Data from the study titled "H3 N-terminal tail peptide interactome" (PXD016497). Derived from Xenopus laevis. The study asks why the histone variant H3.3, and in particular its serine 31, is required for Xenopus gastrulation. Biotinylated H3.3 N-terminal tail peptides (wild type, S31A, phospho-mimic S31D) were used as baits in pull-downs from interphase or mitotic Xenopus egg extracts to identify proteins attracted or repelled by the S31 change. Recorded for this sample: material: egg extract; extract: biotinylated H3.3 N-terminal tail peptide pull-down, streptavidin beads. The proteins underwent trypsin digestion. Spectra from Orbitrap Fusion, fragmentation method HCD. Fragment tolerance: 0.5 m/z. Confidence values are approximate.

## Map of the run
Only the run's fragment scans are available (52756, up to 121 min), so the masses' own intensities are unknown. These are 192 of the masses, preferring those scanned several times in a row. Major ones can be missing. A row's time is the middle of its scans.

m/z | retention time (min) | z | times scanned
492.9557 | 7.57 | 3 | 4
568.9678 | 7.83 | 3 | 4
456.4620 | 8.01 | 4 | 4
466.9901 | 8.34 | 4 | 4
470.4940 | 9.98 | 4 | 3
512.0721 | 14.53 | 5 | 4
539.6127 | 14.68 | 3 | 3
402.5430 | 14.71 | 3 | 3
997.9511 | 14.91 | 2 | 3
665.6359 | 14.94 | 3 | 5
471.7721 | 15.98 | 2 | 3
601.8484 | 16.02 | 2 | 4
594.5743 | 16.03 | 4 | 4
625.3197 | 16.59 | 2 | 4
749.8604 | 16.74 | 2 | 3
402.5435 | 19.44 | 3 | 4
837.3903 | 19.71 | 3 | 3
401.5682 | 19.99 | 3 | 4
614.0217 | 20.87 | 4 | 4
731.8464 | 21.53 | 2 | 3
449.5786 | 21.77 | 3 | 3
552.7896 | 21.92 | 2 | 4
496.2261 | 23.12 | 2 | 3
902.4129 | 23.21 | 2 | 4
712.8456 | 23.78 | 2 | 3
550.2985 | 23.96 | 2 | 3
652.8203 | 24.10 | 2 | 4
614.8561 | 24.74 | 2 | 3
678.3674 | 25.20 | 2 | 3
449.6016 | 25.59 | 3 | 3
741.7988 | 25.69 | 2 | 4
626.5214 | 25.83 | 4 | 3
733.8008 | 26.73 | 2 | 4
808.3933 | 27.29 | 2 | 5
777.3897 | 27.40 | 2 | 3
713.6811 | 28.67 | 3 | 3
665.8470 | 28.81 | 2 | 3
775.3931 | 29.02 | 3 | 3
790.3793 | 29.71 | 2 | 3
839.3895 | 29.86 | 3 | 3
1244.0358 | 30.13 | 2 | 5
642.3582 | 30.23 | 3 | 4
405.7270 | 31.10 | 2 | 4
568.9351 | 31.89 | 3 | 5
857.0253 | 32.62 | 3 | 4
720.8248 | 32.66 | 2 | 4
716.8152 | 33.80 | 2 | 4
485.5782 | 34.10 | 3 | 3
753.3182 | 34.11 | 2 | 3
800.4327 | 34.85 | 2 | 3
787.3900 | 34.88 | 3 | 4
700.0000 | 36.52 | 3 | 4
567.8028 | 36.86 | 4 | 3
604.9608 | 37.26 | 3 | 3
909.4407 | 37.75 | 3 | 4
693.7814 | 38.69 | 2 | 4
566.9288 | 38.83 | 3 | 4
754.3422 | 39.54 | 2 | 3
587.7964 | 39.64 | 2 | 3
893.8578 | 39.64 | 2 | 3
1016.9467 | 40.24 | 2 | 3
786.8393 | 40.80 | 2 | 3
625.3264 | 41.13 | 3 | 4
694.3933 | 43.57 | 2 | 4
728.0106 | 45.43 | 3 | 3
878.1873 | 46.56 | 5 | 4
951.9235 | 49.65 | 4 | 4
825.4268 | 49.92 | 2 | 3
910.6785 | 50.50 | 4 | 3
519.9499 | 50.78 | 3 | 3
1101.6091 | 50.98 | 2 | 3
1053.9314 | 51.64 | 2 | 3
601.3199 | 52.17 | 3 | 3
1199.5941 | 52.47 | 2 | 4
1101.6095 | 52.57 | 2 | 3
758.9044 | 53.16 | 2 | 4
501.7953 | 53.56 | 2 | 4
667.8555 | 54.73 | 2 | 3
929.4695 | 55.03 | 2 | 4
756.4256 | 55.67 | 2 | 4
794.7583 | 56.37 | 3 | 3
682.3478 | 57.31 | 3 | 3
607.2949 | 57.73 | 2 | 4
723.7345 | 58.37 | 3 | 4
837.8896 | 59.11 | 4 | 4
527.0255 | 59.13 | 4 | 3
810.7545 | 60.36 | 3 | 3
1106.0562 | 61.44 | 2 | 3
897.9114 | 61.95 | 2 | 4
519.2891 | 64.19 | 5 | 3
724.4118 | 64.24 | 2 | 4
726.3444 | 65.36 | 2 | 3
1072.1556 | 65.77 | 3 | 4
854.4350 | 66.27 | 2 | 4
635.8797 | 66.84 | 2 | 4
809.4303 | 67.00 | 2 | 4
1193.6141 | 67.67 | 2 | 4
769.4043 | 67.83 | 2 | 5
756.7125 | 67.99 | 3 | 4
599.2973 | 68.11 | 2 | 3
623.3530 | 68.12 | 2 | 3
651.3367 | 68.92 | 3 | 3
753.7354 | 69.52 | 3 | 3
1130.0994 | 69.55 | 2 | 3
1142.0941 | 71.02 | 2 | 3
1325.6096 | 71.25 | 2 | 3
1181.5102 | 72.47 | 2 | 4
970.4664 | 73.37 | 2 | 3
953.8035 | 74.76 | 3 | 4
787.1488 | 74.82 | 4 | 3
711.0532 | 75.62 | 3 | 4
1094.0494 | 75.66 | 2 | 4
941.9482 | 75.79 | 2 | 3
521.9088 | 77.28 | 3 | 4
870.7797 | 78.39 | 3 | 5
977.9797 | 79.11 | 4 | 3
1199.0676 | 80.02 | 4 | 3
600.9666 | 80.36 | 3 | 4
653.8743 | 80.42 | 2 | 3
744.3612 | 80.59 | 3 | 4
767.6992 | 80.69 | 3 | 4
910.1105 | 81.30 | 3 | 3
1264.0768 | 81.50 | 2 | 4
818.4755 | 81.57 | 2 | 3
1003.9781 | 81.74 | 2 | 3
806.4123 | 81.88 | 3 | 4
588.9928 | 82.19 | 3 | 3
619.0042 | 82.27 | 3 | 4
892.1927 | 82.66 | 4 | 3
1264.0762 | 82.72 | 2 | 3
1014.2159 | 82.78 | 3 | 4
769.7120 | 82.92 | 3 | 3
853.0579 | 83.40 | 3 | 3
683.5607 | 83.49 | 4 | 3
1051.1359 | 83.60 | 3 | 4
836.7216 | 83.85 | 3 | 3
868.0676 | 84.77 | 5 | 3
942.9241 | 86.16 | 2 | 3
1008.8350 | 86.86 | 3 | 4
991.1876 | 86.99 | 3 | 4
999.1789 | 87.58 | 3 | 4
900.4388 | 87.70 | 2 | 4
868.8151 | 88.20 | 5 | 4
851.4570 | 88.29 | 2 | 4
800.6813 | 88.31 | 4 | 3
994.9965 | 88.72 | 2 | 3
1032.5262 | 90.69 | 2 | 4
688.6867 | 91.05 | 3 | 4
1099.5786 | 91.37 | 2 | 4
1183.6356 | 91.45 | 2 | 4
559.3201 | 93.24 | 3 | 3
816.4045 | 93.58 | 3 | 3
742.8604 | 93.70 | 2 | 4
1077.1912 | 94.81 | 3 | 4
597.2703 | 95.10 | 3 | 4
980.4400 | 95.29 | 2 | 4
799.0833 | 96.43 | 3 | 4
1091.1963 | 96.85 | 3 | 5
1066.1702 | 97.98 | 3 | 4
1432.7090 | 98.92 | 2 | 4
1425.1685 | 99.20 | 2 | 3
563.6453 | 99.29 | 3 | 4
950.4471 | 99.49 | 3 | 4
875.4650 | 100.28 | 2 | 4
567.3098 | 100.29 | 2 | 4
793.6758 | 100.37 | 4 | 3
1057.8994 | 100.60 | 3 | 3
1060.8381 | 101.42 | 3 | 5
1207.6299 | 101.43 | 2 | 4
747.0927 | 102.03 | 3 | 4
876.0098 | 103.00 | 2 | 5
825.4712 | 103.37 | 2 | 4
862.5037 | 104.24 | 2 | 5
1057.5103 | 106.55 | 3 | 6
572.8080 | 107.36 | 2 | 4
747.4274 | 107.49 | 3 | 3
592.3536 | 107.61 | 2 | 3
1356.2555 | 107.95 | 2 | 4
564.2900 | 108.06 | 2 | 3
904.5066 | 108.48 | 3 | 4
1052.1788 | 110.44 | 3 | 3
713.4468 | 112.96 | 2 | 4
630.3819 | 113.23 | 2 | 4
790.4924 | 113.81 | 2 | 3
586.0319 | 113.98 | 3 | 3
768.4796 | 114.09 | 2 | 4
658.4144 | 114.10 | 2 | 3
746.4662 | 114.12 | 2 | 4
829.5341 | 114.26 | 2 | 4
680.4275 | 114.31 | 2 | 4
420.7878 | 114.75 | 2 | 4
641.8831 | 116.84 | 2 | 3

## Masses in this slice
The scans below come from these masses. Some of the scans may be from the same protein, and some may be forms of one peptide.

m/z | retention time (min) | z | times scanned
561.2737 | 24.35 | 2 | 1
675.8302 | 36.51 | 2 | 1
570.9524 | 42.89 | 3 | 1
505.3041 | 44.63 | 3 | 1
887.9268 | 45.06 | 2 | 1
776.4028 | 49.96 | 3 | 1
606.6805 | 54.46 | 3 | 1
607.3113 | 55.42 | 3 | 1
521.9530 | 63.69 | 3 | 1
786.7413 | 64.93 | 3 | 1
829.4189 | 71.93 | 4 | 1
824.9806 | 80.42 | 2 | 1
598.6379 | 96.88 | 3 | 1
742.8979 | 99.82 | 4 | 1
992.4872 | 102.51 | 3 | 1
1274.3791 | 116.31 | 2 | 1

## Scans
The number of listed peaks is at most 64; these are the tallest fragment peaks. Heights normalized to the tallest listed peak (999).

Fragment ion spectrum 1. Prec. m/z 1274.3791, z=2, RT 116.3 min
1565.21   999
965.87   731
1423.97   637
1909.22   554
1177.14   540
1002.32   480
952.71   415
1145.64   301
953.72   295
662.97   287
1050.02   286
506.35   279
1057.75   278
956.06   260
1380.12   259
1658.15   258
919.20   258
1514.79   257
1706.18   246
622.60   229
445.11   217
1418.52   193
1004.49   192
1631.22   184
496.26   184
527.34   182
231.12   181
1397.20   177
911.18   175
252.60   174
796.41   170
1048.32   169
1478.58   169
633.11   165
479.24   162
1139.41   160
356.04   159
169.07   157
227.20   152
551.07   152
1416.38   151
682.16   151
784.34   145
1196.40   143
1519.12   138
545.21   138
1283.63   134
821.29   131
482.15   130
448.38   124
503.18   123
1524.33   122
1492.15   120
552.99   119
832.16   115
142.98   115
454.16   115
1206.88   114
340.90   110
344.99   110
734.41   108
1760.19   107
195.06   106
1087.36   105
Best match: unidentified

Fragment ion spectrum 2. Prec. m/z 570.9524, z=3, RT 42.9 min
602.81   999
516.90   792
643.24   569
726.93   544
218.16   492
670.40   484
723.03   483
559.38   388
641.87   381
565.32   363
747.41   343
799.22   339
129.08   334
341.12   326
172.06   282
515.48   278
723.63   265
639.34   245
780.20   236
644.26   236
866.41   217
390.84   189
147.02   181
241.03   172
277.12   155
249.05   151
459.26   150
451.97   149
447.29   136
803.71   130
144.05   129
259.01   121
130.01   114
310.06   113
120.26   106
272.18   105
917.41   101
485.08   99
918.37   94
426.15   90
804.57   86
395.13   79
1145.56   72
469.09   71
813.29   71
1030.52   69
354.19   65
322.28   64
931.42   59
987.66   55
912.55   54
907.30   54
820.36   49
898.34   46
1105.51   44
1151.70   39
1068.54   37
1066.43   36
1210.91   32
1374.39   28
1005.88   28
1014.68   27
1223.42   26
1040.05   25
Best match: QYPMEMHIVHINAK 0.40; or QEIFHKM[Oxidation]KSMESAK selected as M+1 0.05
Protein: Carbonic anhydrase (XB5797209.L, A0A1L8I0J2), if the peptide is right
Assignments (best match): 147.02 (y1); 218.16 (y2); 341.12 (y6^2); 931.42 (y8); 780.20 (b6); 390.84 (b6^2); 917.41 (b7); 459.26 (b7^2); 1030.52 (b8); 515.48 (b8^2); 747.41 (b12^2); 129.08 (y1-H2O)

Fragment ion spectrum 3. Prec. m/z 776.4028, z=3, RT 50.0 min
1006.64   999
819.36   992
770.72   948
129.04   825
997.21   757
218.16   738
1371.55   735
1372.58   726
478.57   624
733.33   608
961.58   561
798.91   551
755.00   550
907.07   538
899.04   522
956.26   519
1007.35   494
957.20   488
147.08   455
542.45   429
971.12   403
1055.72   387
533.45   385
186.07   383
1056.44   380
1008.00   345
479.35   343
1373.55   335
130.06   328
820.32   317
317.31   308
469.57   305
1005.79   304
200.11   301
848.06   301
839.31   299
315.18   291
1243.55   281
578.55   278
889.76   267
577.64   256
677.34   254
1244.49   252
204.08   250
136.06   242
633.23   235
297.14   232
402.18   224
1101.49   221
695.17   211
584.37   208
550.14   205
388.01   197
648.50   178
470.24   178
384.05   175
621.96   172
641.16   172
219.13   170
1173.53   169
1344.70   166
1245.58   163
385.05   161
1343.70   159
Best match: [Acetyl]-SGQSITDRITAAQHSVTGSAVAK 0.99
Protein: Phosphatidylinositol-binding clathrin assembly protein (XELAEV_18042100mg, A0A974C4L6)
Assignments: 147.08 (y1); 218.16 (y2); 388.01 (y4); 633.23 (y7); 819.36 (y9); 956.26 (y10); 578.55 (y12^2); 907.07 (y18^2); 1007.35 (y20^2); 733.33 (y22^3); 315.18 (b3); 402.18 (b4); 1101.49 (b10); 1243.55 (b12); 1371.55 (b13); 755.00 (b14^2); 848.06 (b16^2); 1005.79 (b20^2); 1055.72 (b21^2); 129.04 (y1-H2O); 200.11 (y2-H2O); 297.14 (b3-H2O); 384.05 (b4-H2O); 677.34 (b13-H2O^2); 317.31 (y3 or y7^2); 839.31 (b16-NH3^2 or b16-H2O^2); 889.76 (b17-H2O^2 or b17-NH3^2); 770.72 (precursor-H2O^3); 820.32 (y9 13C); 1244.49 (b12 13C); 1372.58 (b13 13C)

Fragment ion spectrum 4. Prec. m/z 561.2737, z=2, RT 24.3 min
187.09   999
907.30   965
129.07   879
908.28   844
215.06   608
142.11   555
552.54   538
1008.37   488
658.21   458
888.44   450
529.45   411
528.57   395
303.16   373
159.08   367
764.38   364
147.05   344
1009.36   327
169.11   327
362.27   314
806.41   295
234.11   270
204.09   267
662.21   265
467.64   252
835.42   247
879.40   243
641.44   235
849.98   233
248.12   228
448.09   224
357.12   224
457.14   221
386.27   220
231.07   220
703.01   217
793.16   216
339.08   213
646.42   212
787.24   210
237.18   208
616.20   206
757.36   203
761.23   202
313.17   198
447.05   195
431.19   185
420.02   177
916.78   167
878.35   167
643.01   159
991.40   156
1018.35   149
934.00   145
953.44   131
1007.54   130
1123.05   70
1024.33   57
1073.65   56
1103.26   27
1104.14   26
Best match: LTGGMNWQSK 0.99
Protein: Phosphatidylinositol-binding clathrin assembly protein (XELAEV_18042100mg, A0A974C4L6)
Assignments: 147.05 (y1); 234.11 (y2); 362.27 (y3); 662.21 (y5); 793.16 (y6); 907.30 (y8); 1008.37 (y9); 215.06 (b2); 888.44 (b8); 129.07 (y1-H2O); 991.40 (y9-NH3); 187.09 (a2); 552.54 (precursor-H2O^2); 159.08 (Imm-W); 1009.36 (y9 13C)

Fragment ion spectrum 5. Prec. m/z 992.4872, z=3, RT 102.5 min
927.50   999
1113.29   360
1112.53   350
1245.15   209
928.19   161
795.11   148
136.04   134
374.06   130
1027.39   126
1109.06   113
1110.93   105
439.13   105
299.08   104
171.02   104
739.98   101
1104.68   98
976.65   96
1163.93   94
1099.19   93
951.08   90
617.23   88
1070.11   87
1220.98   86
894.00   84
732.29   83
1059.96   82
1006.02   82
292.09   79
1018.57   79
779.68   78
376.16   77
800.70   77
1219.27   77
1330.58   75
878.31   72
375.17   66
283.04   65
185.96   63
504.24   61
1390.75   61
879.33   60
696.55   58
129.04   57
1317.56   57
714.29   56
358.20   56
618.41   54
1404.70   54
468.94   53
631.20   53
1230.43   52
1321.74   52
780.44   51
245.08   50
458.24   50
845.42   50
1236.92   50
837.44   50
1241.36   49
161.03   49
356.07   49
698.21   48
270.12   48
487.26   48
Best match: STQGIYQFVLSGEESGNWFLDLKNDK 0.90
Protein: Hydroxysteroid dehydrogenase-like protein 2 (hsdl2, Q6PAY8)
Assignments: 376.16 (y3); 504.24 (y4); 617.23 (y5); 732.29 (y6); 845.42 (y7); 976.65 (y17^2); 1163.93 (y20^2); 1245.15 (y21^2); 374.06 (b4); 129.04 (y1-H2O); 245.08 (y2-NH3); 714.29 (y6-H2O); 171.02 (b2-H2O); 299.08 (b3-H2O); 356.07 (b4-H2O); 1113.29 (b20-H2O^2); 161.03 (a2); 136.04 (Imm-Y)

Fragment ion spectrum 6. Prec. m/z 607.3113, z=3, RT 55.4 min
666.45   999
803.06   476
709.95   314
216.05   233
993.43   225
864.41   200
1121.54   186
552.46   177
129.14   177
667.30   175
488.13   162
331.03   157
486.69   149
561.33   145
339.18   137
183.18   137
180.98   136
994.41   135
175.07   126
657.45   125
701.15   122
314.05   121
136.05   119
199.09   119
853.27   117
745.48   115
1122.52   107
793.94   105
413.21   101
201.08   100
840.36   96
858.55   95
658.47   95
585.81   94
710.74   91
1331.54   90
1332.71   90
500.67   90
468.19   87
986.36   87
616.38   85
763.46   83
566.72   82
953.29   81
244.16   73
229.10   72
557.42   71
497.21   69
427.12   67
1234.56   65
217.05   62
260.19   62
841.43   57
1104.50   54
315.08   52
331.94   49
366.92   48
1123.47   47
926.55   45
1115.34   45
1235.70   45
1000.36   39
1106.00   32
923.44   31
Best match: SQDASPLQETFKAIER 0.99
Protein: Hydroxysteroid dehydrogenase-like protein 2 (hsdl2, Q6PAY8)
Assignments: 175.07 (y1); 488.13 (y4); 616.38 (y5); 763.46 (y6); 864.41 (y7); 993.43 (y8); 1121.54 (y9); 561.33 (y9^2); 1234.56 (y10); 1331.54 (y11); 666.45 (y11^2); 709.95 (y12^2); 745.48 (y13^2); 803.06 (y14^2); 216.05 (b2); 331.03 (b3); 1104.50 (y9-NH3); 552.46 (y9-H2O^2); 793.94 (y14-H2O^2); 199.09 (b2-NH3); 314.05 (b3-NH3); 994.41 (y8 13C); 1122.52 (y9 13C); 1235.70 (y10 13C); 1332.71 (y11 13C)

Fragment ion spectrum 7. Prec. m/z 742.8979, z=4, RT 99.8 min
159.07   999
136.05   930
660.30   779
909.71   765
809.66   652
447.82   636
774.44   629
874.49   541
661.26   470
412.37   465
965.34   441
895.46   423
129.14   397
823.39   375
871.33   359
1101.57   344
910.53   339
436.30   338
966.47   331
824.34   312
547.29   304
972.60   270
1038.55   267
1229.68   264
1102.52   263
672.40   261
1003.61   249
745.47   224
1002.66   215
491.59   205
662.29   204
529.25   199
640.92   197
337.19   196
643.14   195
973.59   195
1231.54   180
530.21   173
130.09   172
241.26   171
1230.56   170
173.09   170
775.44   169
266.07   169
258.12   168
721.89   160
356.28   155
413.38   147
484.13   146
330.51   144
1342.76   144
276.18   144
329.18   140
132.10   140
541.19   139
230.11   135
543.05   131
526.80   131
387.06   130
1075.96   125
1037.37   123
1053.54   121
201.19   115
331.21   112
Best match: none found

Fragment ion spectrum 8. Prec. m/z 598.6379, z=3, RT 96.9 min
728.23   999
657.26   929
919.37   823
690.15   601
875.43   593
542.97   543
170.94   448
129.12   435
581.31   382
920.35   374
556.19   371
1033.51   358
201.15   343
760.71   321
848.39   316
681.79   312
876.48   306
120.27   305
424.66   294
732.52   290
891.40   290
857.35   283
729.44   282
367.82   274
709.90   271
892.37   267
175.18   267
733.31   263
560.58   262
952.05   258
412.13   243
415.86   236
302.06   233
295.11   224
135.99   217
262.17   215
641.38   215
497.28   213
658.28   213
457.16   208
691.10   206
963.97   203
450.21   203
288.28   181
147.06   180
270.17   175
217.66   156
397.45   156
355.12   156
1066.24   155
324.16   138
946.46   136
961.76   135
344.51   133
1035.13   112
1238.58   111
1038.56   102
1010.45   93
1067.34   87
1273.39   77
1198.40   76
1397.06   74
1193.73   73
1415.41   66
Best match: DRTVAFASAFATFFSR 0.99
Protein: Transketolase (tkt.L, Q6PAD4)
Assignments: 175.18 (y1); 262.17 (y2); 556.19 (y4); 657.26 (y5); 728.23 (y6); 875.43 (y7); 946.46 (y8); 1033.51 (y9); 542.97 (b5); 690.15 (b6); 848.39 (b8); 424.66 (b8^2); 919.37 (b9); 1238.58 (b12); 857.35 (y7-H2O); 355.12 (b3-H2O); 415.86 (b8-H2O^2); 120.27 (Imm-F); 658.28 (y5 13C); 691.10 (b6 13C); 876.48 (y7 13C); 920.35 (b9 13C)

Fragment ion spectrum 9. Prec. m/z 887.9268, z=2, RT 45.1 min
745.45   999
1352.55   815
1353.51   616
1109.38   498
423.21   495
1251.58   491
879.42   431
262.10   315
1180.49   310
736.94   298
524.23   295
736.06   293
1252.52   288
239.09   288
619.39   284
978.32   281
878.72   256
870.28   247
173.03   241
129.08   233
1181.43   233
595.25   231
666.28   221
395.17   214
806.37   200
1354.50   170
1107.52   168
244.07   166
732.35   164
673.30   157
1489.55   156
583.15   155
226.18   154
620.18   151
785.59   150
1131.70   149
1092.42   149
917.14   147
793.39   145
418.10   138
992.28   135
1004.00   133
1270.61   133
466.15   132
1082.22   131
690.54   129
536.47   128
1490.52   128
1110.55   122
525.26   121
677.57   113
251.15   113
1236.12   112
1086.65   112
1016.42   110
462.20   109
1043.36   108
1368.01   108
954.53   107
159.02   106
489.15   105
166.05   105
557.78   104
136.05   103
Best match: TAIHTAAMDMLGGSGVDK 0.99
Protein: Hydroxysteroid dehydrogenase-like protein 2 (hsdl2, Q6PAY8)
Assignments: 262.10 (y2); 418.10 (y4); 619.39 (y7); 732.35 (y8); 978.32 (y10); 1109.38 (y11); 1180.49 (y12); 1251.58 (y13); 1352.55 (y14); 1489.55 (y15); 745.45 (y15^2); 173.03 (b2); 423.21 (b4); 524.23 (b5); 595.25 (b6); 666.28 (b7); 1043.36 (b10); 1270.61 (b13); 129.08 (y1-H2O); 244.07 (y2-H2O); 1092.42 (y11-NH3); 395.17 (a4); 878.72 (precursor-H2O^2); 525.26 (b5 13C); 1110.55 (y11 13C); 1181.43 (y12 13C); 1353.51 (y14 13C); 1490.52 (y15 13C)

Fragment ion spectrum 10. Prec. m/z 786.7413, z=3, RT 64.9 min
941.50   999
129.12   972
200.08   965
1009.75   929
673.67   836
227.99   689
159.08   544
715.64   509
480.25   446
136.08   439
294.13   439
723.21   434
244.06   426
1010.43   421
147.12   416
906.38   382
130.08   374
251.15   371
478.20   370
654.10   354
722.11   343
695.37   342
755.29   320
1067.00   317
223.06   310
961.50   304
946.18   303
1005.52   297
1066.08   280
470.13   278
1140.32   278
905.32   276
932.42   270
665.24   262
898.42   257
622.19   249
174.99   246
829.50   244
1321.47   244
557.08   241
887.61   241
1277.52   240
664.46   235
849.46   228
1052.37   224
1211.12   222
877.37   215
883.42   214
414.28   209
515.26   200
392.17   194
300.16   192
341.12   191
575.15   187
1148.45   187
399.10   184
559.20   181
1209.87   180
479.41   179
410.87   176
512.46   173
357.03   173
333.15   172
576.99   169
Best match: NIIHGSDSVESANKEIALWFK 0.99
Protein: Nucleoside diphosphate kinase A1 (P70010)
Assignments: 147.12 (y1); 294.13 (y2); 480.25 (y3); 664.46 (y5); 906.38 (y7); 1148.45 (y9); 654.10 (y11^2); 512.46 (y13^3); 1009.75 (y18^2); 673.67 (y18^3); 1066.08 (y19^2); 227.99 (b2); 341.12 (b3); 478.20 (b4); 622.19 (b6); 1052.37 (b10); 883.42 (b17^2); 129.12 (y1-H2O); 905.32 (b9-H2O); 200.08 (a2); 575.15 (y4-H2O or y9^2); 159.08 (Imm-W)

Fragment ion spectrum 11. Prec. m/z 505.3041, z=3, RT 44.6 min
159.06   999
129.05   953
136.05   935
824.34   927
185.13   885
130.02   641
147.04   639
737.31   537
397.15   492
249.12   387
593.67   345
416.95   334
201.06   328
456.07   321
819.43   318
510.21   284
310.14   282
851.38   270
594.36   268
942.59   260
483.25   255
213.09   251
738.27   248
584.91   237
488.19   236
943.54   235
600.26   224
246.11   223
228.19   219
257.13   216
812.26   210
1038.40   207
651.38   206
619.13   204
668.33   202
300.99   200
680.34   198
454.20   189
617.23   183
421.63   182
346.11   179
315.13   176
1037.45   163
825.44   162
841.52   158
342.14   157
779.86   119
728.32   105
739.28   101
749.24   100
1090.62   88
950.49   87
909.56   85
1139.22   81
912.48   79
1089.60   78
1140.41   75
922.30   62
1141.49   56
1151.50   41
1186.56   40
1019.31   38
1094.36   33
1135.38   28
Best match: VIDPFTIKPLDKK 0.99
Protein: Transketolase (tkt.L, Q6PAD4)
Assignments: 147.04 (y1); 600.26 (y5); 300.99 (y5^2); 728.32 (y6); 841.52 (y7); 421.63 (y7^2); 942.59 (y8); 315.13 (y8^3); 1089.60 (y9); 1186.56 (y10); 593.67 (y10^2); 651.38 (y11^2); 213.09 (b2); 129.05 (y1-H2O); 257.13 (y2-H2O); 584.91 (y10-H2O^2); 310.14 (b3-H2O); 185.13 (a2)

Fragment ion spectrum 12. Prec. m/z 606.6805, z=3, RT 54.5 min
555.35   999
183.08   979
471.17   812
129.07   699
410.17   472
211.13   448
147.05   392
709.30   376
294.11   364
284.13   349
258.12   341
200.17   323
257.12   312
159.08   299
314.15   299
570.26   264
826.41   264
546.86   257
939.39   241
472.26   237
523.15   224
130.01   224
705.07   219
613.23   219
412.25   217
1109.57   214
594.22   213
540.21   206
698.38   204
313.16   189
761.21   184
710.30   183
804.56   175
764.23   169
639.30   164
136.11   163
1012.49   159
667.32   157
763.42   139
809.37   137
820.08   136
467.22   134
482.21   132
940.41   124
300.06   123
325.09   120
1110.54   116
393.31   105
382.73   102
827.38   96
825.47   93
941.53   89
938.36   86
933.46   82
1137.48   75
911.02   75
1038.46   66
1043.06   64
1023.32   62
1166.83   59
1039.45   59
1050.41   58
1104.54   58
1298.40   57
Best match: PLAQLADPWQKVPVQK 0.99
Protein: Ribosomal protein S6 kinase (rps6ka3.L, Q9PTN1)
Assignments: 147.05 (y1); 471.17 (y4); 570.26 (y5); 698.38 (y6); 826.41 (y7); 1012.49 (y8); 1109.57 (y9); 555.35 (y9^2); 613.23 (y10^2); 705.07 (y12^2); 804.56 (y14^2); 211.13 (b2); 410.17 (b4); 523.15 (b5); 594.22 (b6); 709.30 (b7); 129.07 (y1-H2O); 257.12 (y2-H2O); 809.37 (y7-NH3); 639.30 (y11-H2O^2); 763.42 (b14-H2O^2); 183.08 (a2); 159.08 (Imm-W); 472.26 (y4 13C); 710.30 (b7 13C); 827.38 (y7 13C); 1110.54 (y9 13C)

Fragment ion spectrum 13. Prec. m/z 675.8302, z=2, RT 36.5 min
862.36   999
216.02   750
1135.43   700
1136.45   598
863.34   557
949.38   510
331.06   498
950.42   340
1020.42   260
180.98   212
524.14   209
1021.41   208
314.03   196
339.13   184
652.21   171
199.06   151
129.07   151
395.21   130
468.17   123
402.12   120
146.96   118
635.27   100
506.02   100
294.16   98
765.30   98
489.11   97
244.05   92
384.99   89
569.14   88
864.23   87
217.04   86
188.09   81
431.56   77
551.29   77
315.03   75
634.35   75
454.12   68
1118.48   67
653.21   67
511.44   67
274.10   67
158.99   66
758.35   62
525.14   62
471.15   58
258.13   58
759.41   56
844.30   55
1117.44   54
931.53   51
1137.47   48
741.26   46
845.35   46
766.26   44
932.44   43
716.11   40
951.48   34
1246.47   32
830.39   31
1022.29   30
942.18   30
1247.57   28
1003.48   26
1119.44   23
Relative to scan 6, the neutral mass is about 469.27 Da lighter. The peaks in common include scan 6's b2 and b3. Moved by the same mass: that scan's y5 to 146.96 (y1 here), y6 to 294.16 (y2 here), y7 to 395.21 (y3 here), y8 to 524.14 (y4 here), y9 to 652.21 (y5 here).
Best match: SQDASPLQETFK 0.99
Protein: Hydroxysteroid dehydrogenase-like protein 2 (hsdl2, Q6PAY8)
Assignments: 146.96 (y1); 294.16 (y2); 395.21 (y3); 524.14 (y4); 652.21 (y5); 765.30 (y6); 862.36 (y7); 431.56 (y7^2); 949.38 (y8); 1020.42 (y9); 1135.43 (y10); 216.02 (b2); 331.06 (b3); 402.12 (b4); 489.11 (b5); 129.07 (y1-H2O); 634.35 (y5-H2O); 635.27 (y5-NH3); 844.30 (y7-H2O); 931.53 (y8-H2O); 1003.48 (y9-NH3); 1117.44 (y10-H2O); 1118.48 (y10-NH3); 1246.47 (y11-NH3); 199.06 (b2-NH3); 314.03 (b3-NH3); 384.99 (b4-NH3); 471.15 (b5-H2O); 569.14 (b6-NH3); 188.09 (a2); 525.14 (y4 13C); 653.21 (y5 13C); 766.26 (y6 13C); 863.34 (y7 13C); 950.42 (y8 13C); 1021.41 (y9 13C); 1119.44 (y10-NH3 13C); 1136.45 (y10 13C); 1247.57 (y11-NH3 13C)

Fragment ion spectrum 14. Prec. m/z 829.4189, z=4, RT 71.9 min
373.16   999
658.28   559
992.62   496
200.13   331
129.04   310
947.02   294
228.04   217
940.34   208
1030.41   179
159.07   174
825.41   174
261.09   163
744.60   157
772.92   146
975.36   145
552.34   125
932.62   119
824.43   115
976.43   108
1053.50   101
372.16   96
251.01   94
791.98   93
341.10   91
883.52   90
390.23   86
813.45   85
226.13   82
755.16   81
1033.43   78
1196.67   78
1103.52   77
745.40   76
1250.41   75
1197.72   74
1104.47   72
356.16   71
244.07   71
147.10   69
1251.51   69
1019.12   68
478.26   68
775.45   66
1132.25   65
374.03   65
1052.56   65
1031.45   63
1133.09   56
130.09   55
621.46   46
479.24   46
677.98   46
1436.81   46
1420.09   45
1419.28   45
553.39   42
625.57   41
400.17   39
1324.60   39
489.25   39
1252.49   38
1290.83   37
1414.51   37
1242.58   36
Against scan 10, this peptide measures about 956.44 Da heavier. Shared peaks include that scan's b2, b3, b4, b10, b17^2 and y1. Moved by the same mass, divided by the ion's charge: scan 10's y2 to 1250.41 (y10 here), y11^2 to 1132.25 (y19^2 here), y18^3 to 992.62 (y26^3 here).
Best match: NIIHGSDSVESANKEIALWFKDEELVENK 0.99
Protein: Nucleoside diphosphate kinase A1 (P70010)
Assignments: 147.10 (y1); 261.09 (y2); 390.23 (y3); 489.25 (y4); 975.36 (y8); 1103.52 (y9); 552.34 (y9^2); 1250.41 (y10); 775.45 (y12^2); 1053.50 (y17^2); 1132.25 (y19^2); 755.16 (y19^3); 1196.67 (y20^2); 1419.28 (y25^2); 992.62 (y26^3); 228.04 (b2); 341.10 (b3); 478.26 (b4); 824.43 (b8); 1052.56 (b10); 1324.60 (b13); 883.52 (b17^2); 1033.43 (b19^2); 129.04 (y1-H2O); 244.07 (y2-NH3); 372.16 (y3-H2O); 373.16 (y3-NH3); 200.13 (a2); 940.34 (b18^2 or y25-H2O^3); 159.07 (Imm-W); 374.03 (y3-NH3 13C); 976.43 (y8 13C); 1251.51 (y10 13C)

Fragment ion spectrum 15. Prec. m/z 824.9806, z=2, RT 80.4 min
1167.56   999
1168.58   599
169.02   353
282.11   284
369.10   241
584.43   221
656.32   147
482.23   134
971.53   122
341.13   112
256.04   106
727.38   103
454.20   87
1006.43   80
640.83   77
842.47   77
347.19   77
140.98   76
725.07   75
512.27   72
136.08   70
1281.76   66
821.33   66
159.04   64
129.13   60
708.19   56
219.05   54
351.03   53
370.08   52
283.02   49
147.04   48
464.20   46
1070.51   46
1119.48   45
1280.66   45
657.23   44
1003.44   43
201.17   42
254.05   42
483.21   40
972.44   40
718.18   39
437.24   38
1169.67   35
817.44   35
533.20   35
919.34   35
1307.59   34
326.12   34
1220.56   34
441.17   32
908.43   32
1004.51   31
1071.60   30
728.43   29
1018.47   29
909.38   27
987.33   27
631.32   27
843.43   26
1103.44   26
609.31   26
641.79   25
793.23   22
Best match: LSPALPVEDAPVISIK 0.99
Protein: Transketolase (tkt.L, Q6PAD4)
Assignments: 147.04 (y1); 347.19 (y3); 656.32 (y6); 727.38 (y7); 842.47 (y8); 971.53 (y9); 1070.51 (y10); 1167.56 (y11); 584.43 (y11^2); 1280.66 (y12); 640.83 (y12^2); 201.17 (b2); 369.10 (b4); 482.23 (b5); 129.13 (y1-H2O); 351.03 (b4-H2O); 464.20 (b5-H2O); 341.13 (a4); 454.20 (a5); 370.08 (b4 13C); 483.21 (b5 13C); 657.23 (y6 13C); 728.43 (y7 13C); 843.43 (y8 13C); 972.44 (y9 13C); 1071.60 (y10 13C); 1168.58 (y11 13C)

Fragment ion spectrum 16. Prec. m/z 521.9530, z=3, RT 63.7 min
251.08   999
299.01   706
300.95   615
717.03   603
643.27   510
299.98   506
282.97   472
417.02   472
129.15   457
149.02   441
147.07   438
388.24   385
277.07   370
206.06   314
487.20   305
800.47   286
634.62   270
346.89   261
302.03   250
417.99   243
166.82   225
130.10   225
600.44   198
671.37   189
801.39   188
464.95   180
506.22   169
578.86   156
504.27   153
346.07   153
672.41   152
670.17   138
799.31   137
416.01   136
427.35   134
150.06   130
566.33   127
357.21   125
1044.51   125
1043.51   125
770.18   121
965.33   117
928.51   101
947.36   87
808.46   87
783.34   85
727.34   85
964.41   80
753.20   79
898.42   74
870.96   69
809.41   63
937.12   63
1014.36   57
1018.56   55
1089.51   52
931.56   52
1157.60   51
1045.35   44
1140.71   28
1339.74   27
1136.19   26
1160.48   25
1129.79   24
Best match: MFEIDKEAIVAAVK 0.99
Protein: Transketolase (tkt.L, Q6PAD4)
Assignments: 147.07 (y1); 388.24 (y4); 487.20 (y5); 600.44 (y6); 300.95 (y6^2); 671.37 (y7); 800.47 (y8); 928.51 (y9); 464.95 (y9^2); 1043.51 (y10); 578.86 (y11^2); 643.27 (y12^2); 717.03 (y13^2); 964.41 (b8); 129.15 (y1-H2O); 947.36 (b8-NH3); 251.08 (a2); 801.39 (y8 13C)

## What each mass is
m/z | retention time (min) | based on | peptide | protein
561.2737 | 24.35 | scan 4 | LTGGMNWQSK | Phosphatidylinositol-binding clathrin assembly protein (A0A974C4L6)
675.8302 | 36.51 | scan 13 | SQDASPLQETFK | hsdl2
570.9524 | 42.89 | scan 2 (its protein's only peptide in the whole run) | QYPMEMHIVHINAK (only a guess) | Carbonic anhydrase (A0A1L8I0J2), if the peptide is right (rests on one peptide)
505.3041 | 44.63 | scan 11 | VIDPFTIKPLDKK | tkt.L
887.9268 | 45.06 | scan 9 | TAIHTAAMDMLGGSGVDK | hsdl2
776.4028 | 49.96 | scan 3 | [Acetyl]-SGQSITDRITAAQHSVTGSAVAK | Phosphatidylinositol-binding clathrin assembly protein (A0A974C4L6)
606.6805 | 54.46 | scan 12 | PLAQLADPWQKVPVQK | rps6ka3.L
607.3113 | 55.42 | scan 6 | SQDASPLQETFKAIER | hsdl2
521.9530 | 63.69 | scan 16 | MFEIDKEAIVAAVK | tkt.L
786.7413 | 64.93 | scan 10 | NIIHGSDSVESANKEIALWFK | Nucleoside diphosphate kinase A1 (P70010)
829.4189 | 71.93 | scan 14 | NIIHGSDSVESANKEIALWFKDEELVENK | Nucleoside diphosphate kinase A1 (P70010)
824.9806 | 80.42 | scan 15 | LSPALPVEDAPVISIK | tkt.L
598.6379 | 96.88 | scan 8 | DRTVAFASAFATFFSR | tkt.L
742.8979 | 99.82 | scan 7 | unknown | -
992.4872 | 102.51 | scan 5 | STQGIYQFVLSGEESGNWFLDLKNDK | hsdl2
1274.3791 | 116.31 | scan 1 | unknown | -

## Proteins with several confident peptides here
- Scans 3 and 4: 2 peptides of Phosphatidylinositol-binding clathrin assembly protein (XELAEV_18042100mg, A0A974C4L6). These scans cover residues 2-24 and 568-577 of its 652 residues.
- Scans 5, 6, 9 and 13: 4 peptides of Hydroxysteroid dehydrogenase-like protein 2 (hsdl2, Q6PAY8). These scans cover residues 199-216, 303-318 and 327-352 of its 417 residues.
- Scans 8, 11, 15 and 16: 4 peptides of Transketolase (tkt.L, Q6PAD4). These scans cover residues 284-299, 380-395, 531-543 and 604-617 of its 627 residues.
- Scans 10 and 14: 2 peptides of Nucleoside diphosphate kinase A1 (P70010). These scans cover residues 116-144 of its 154 residues.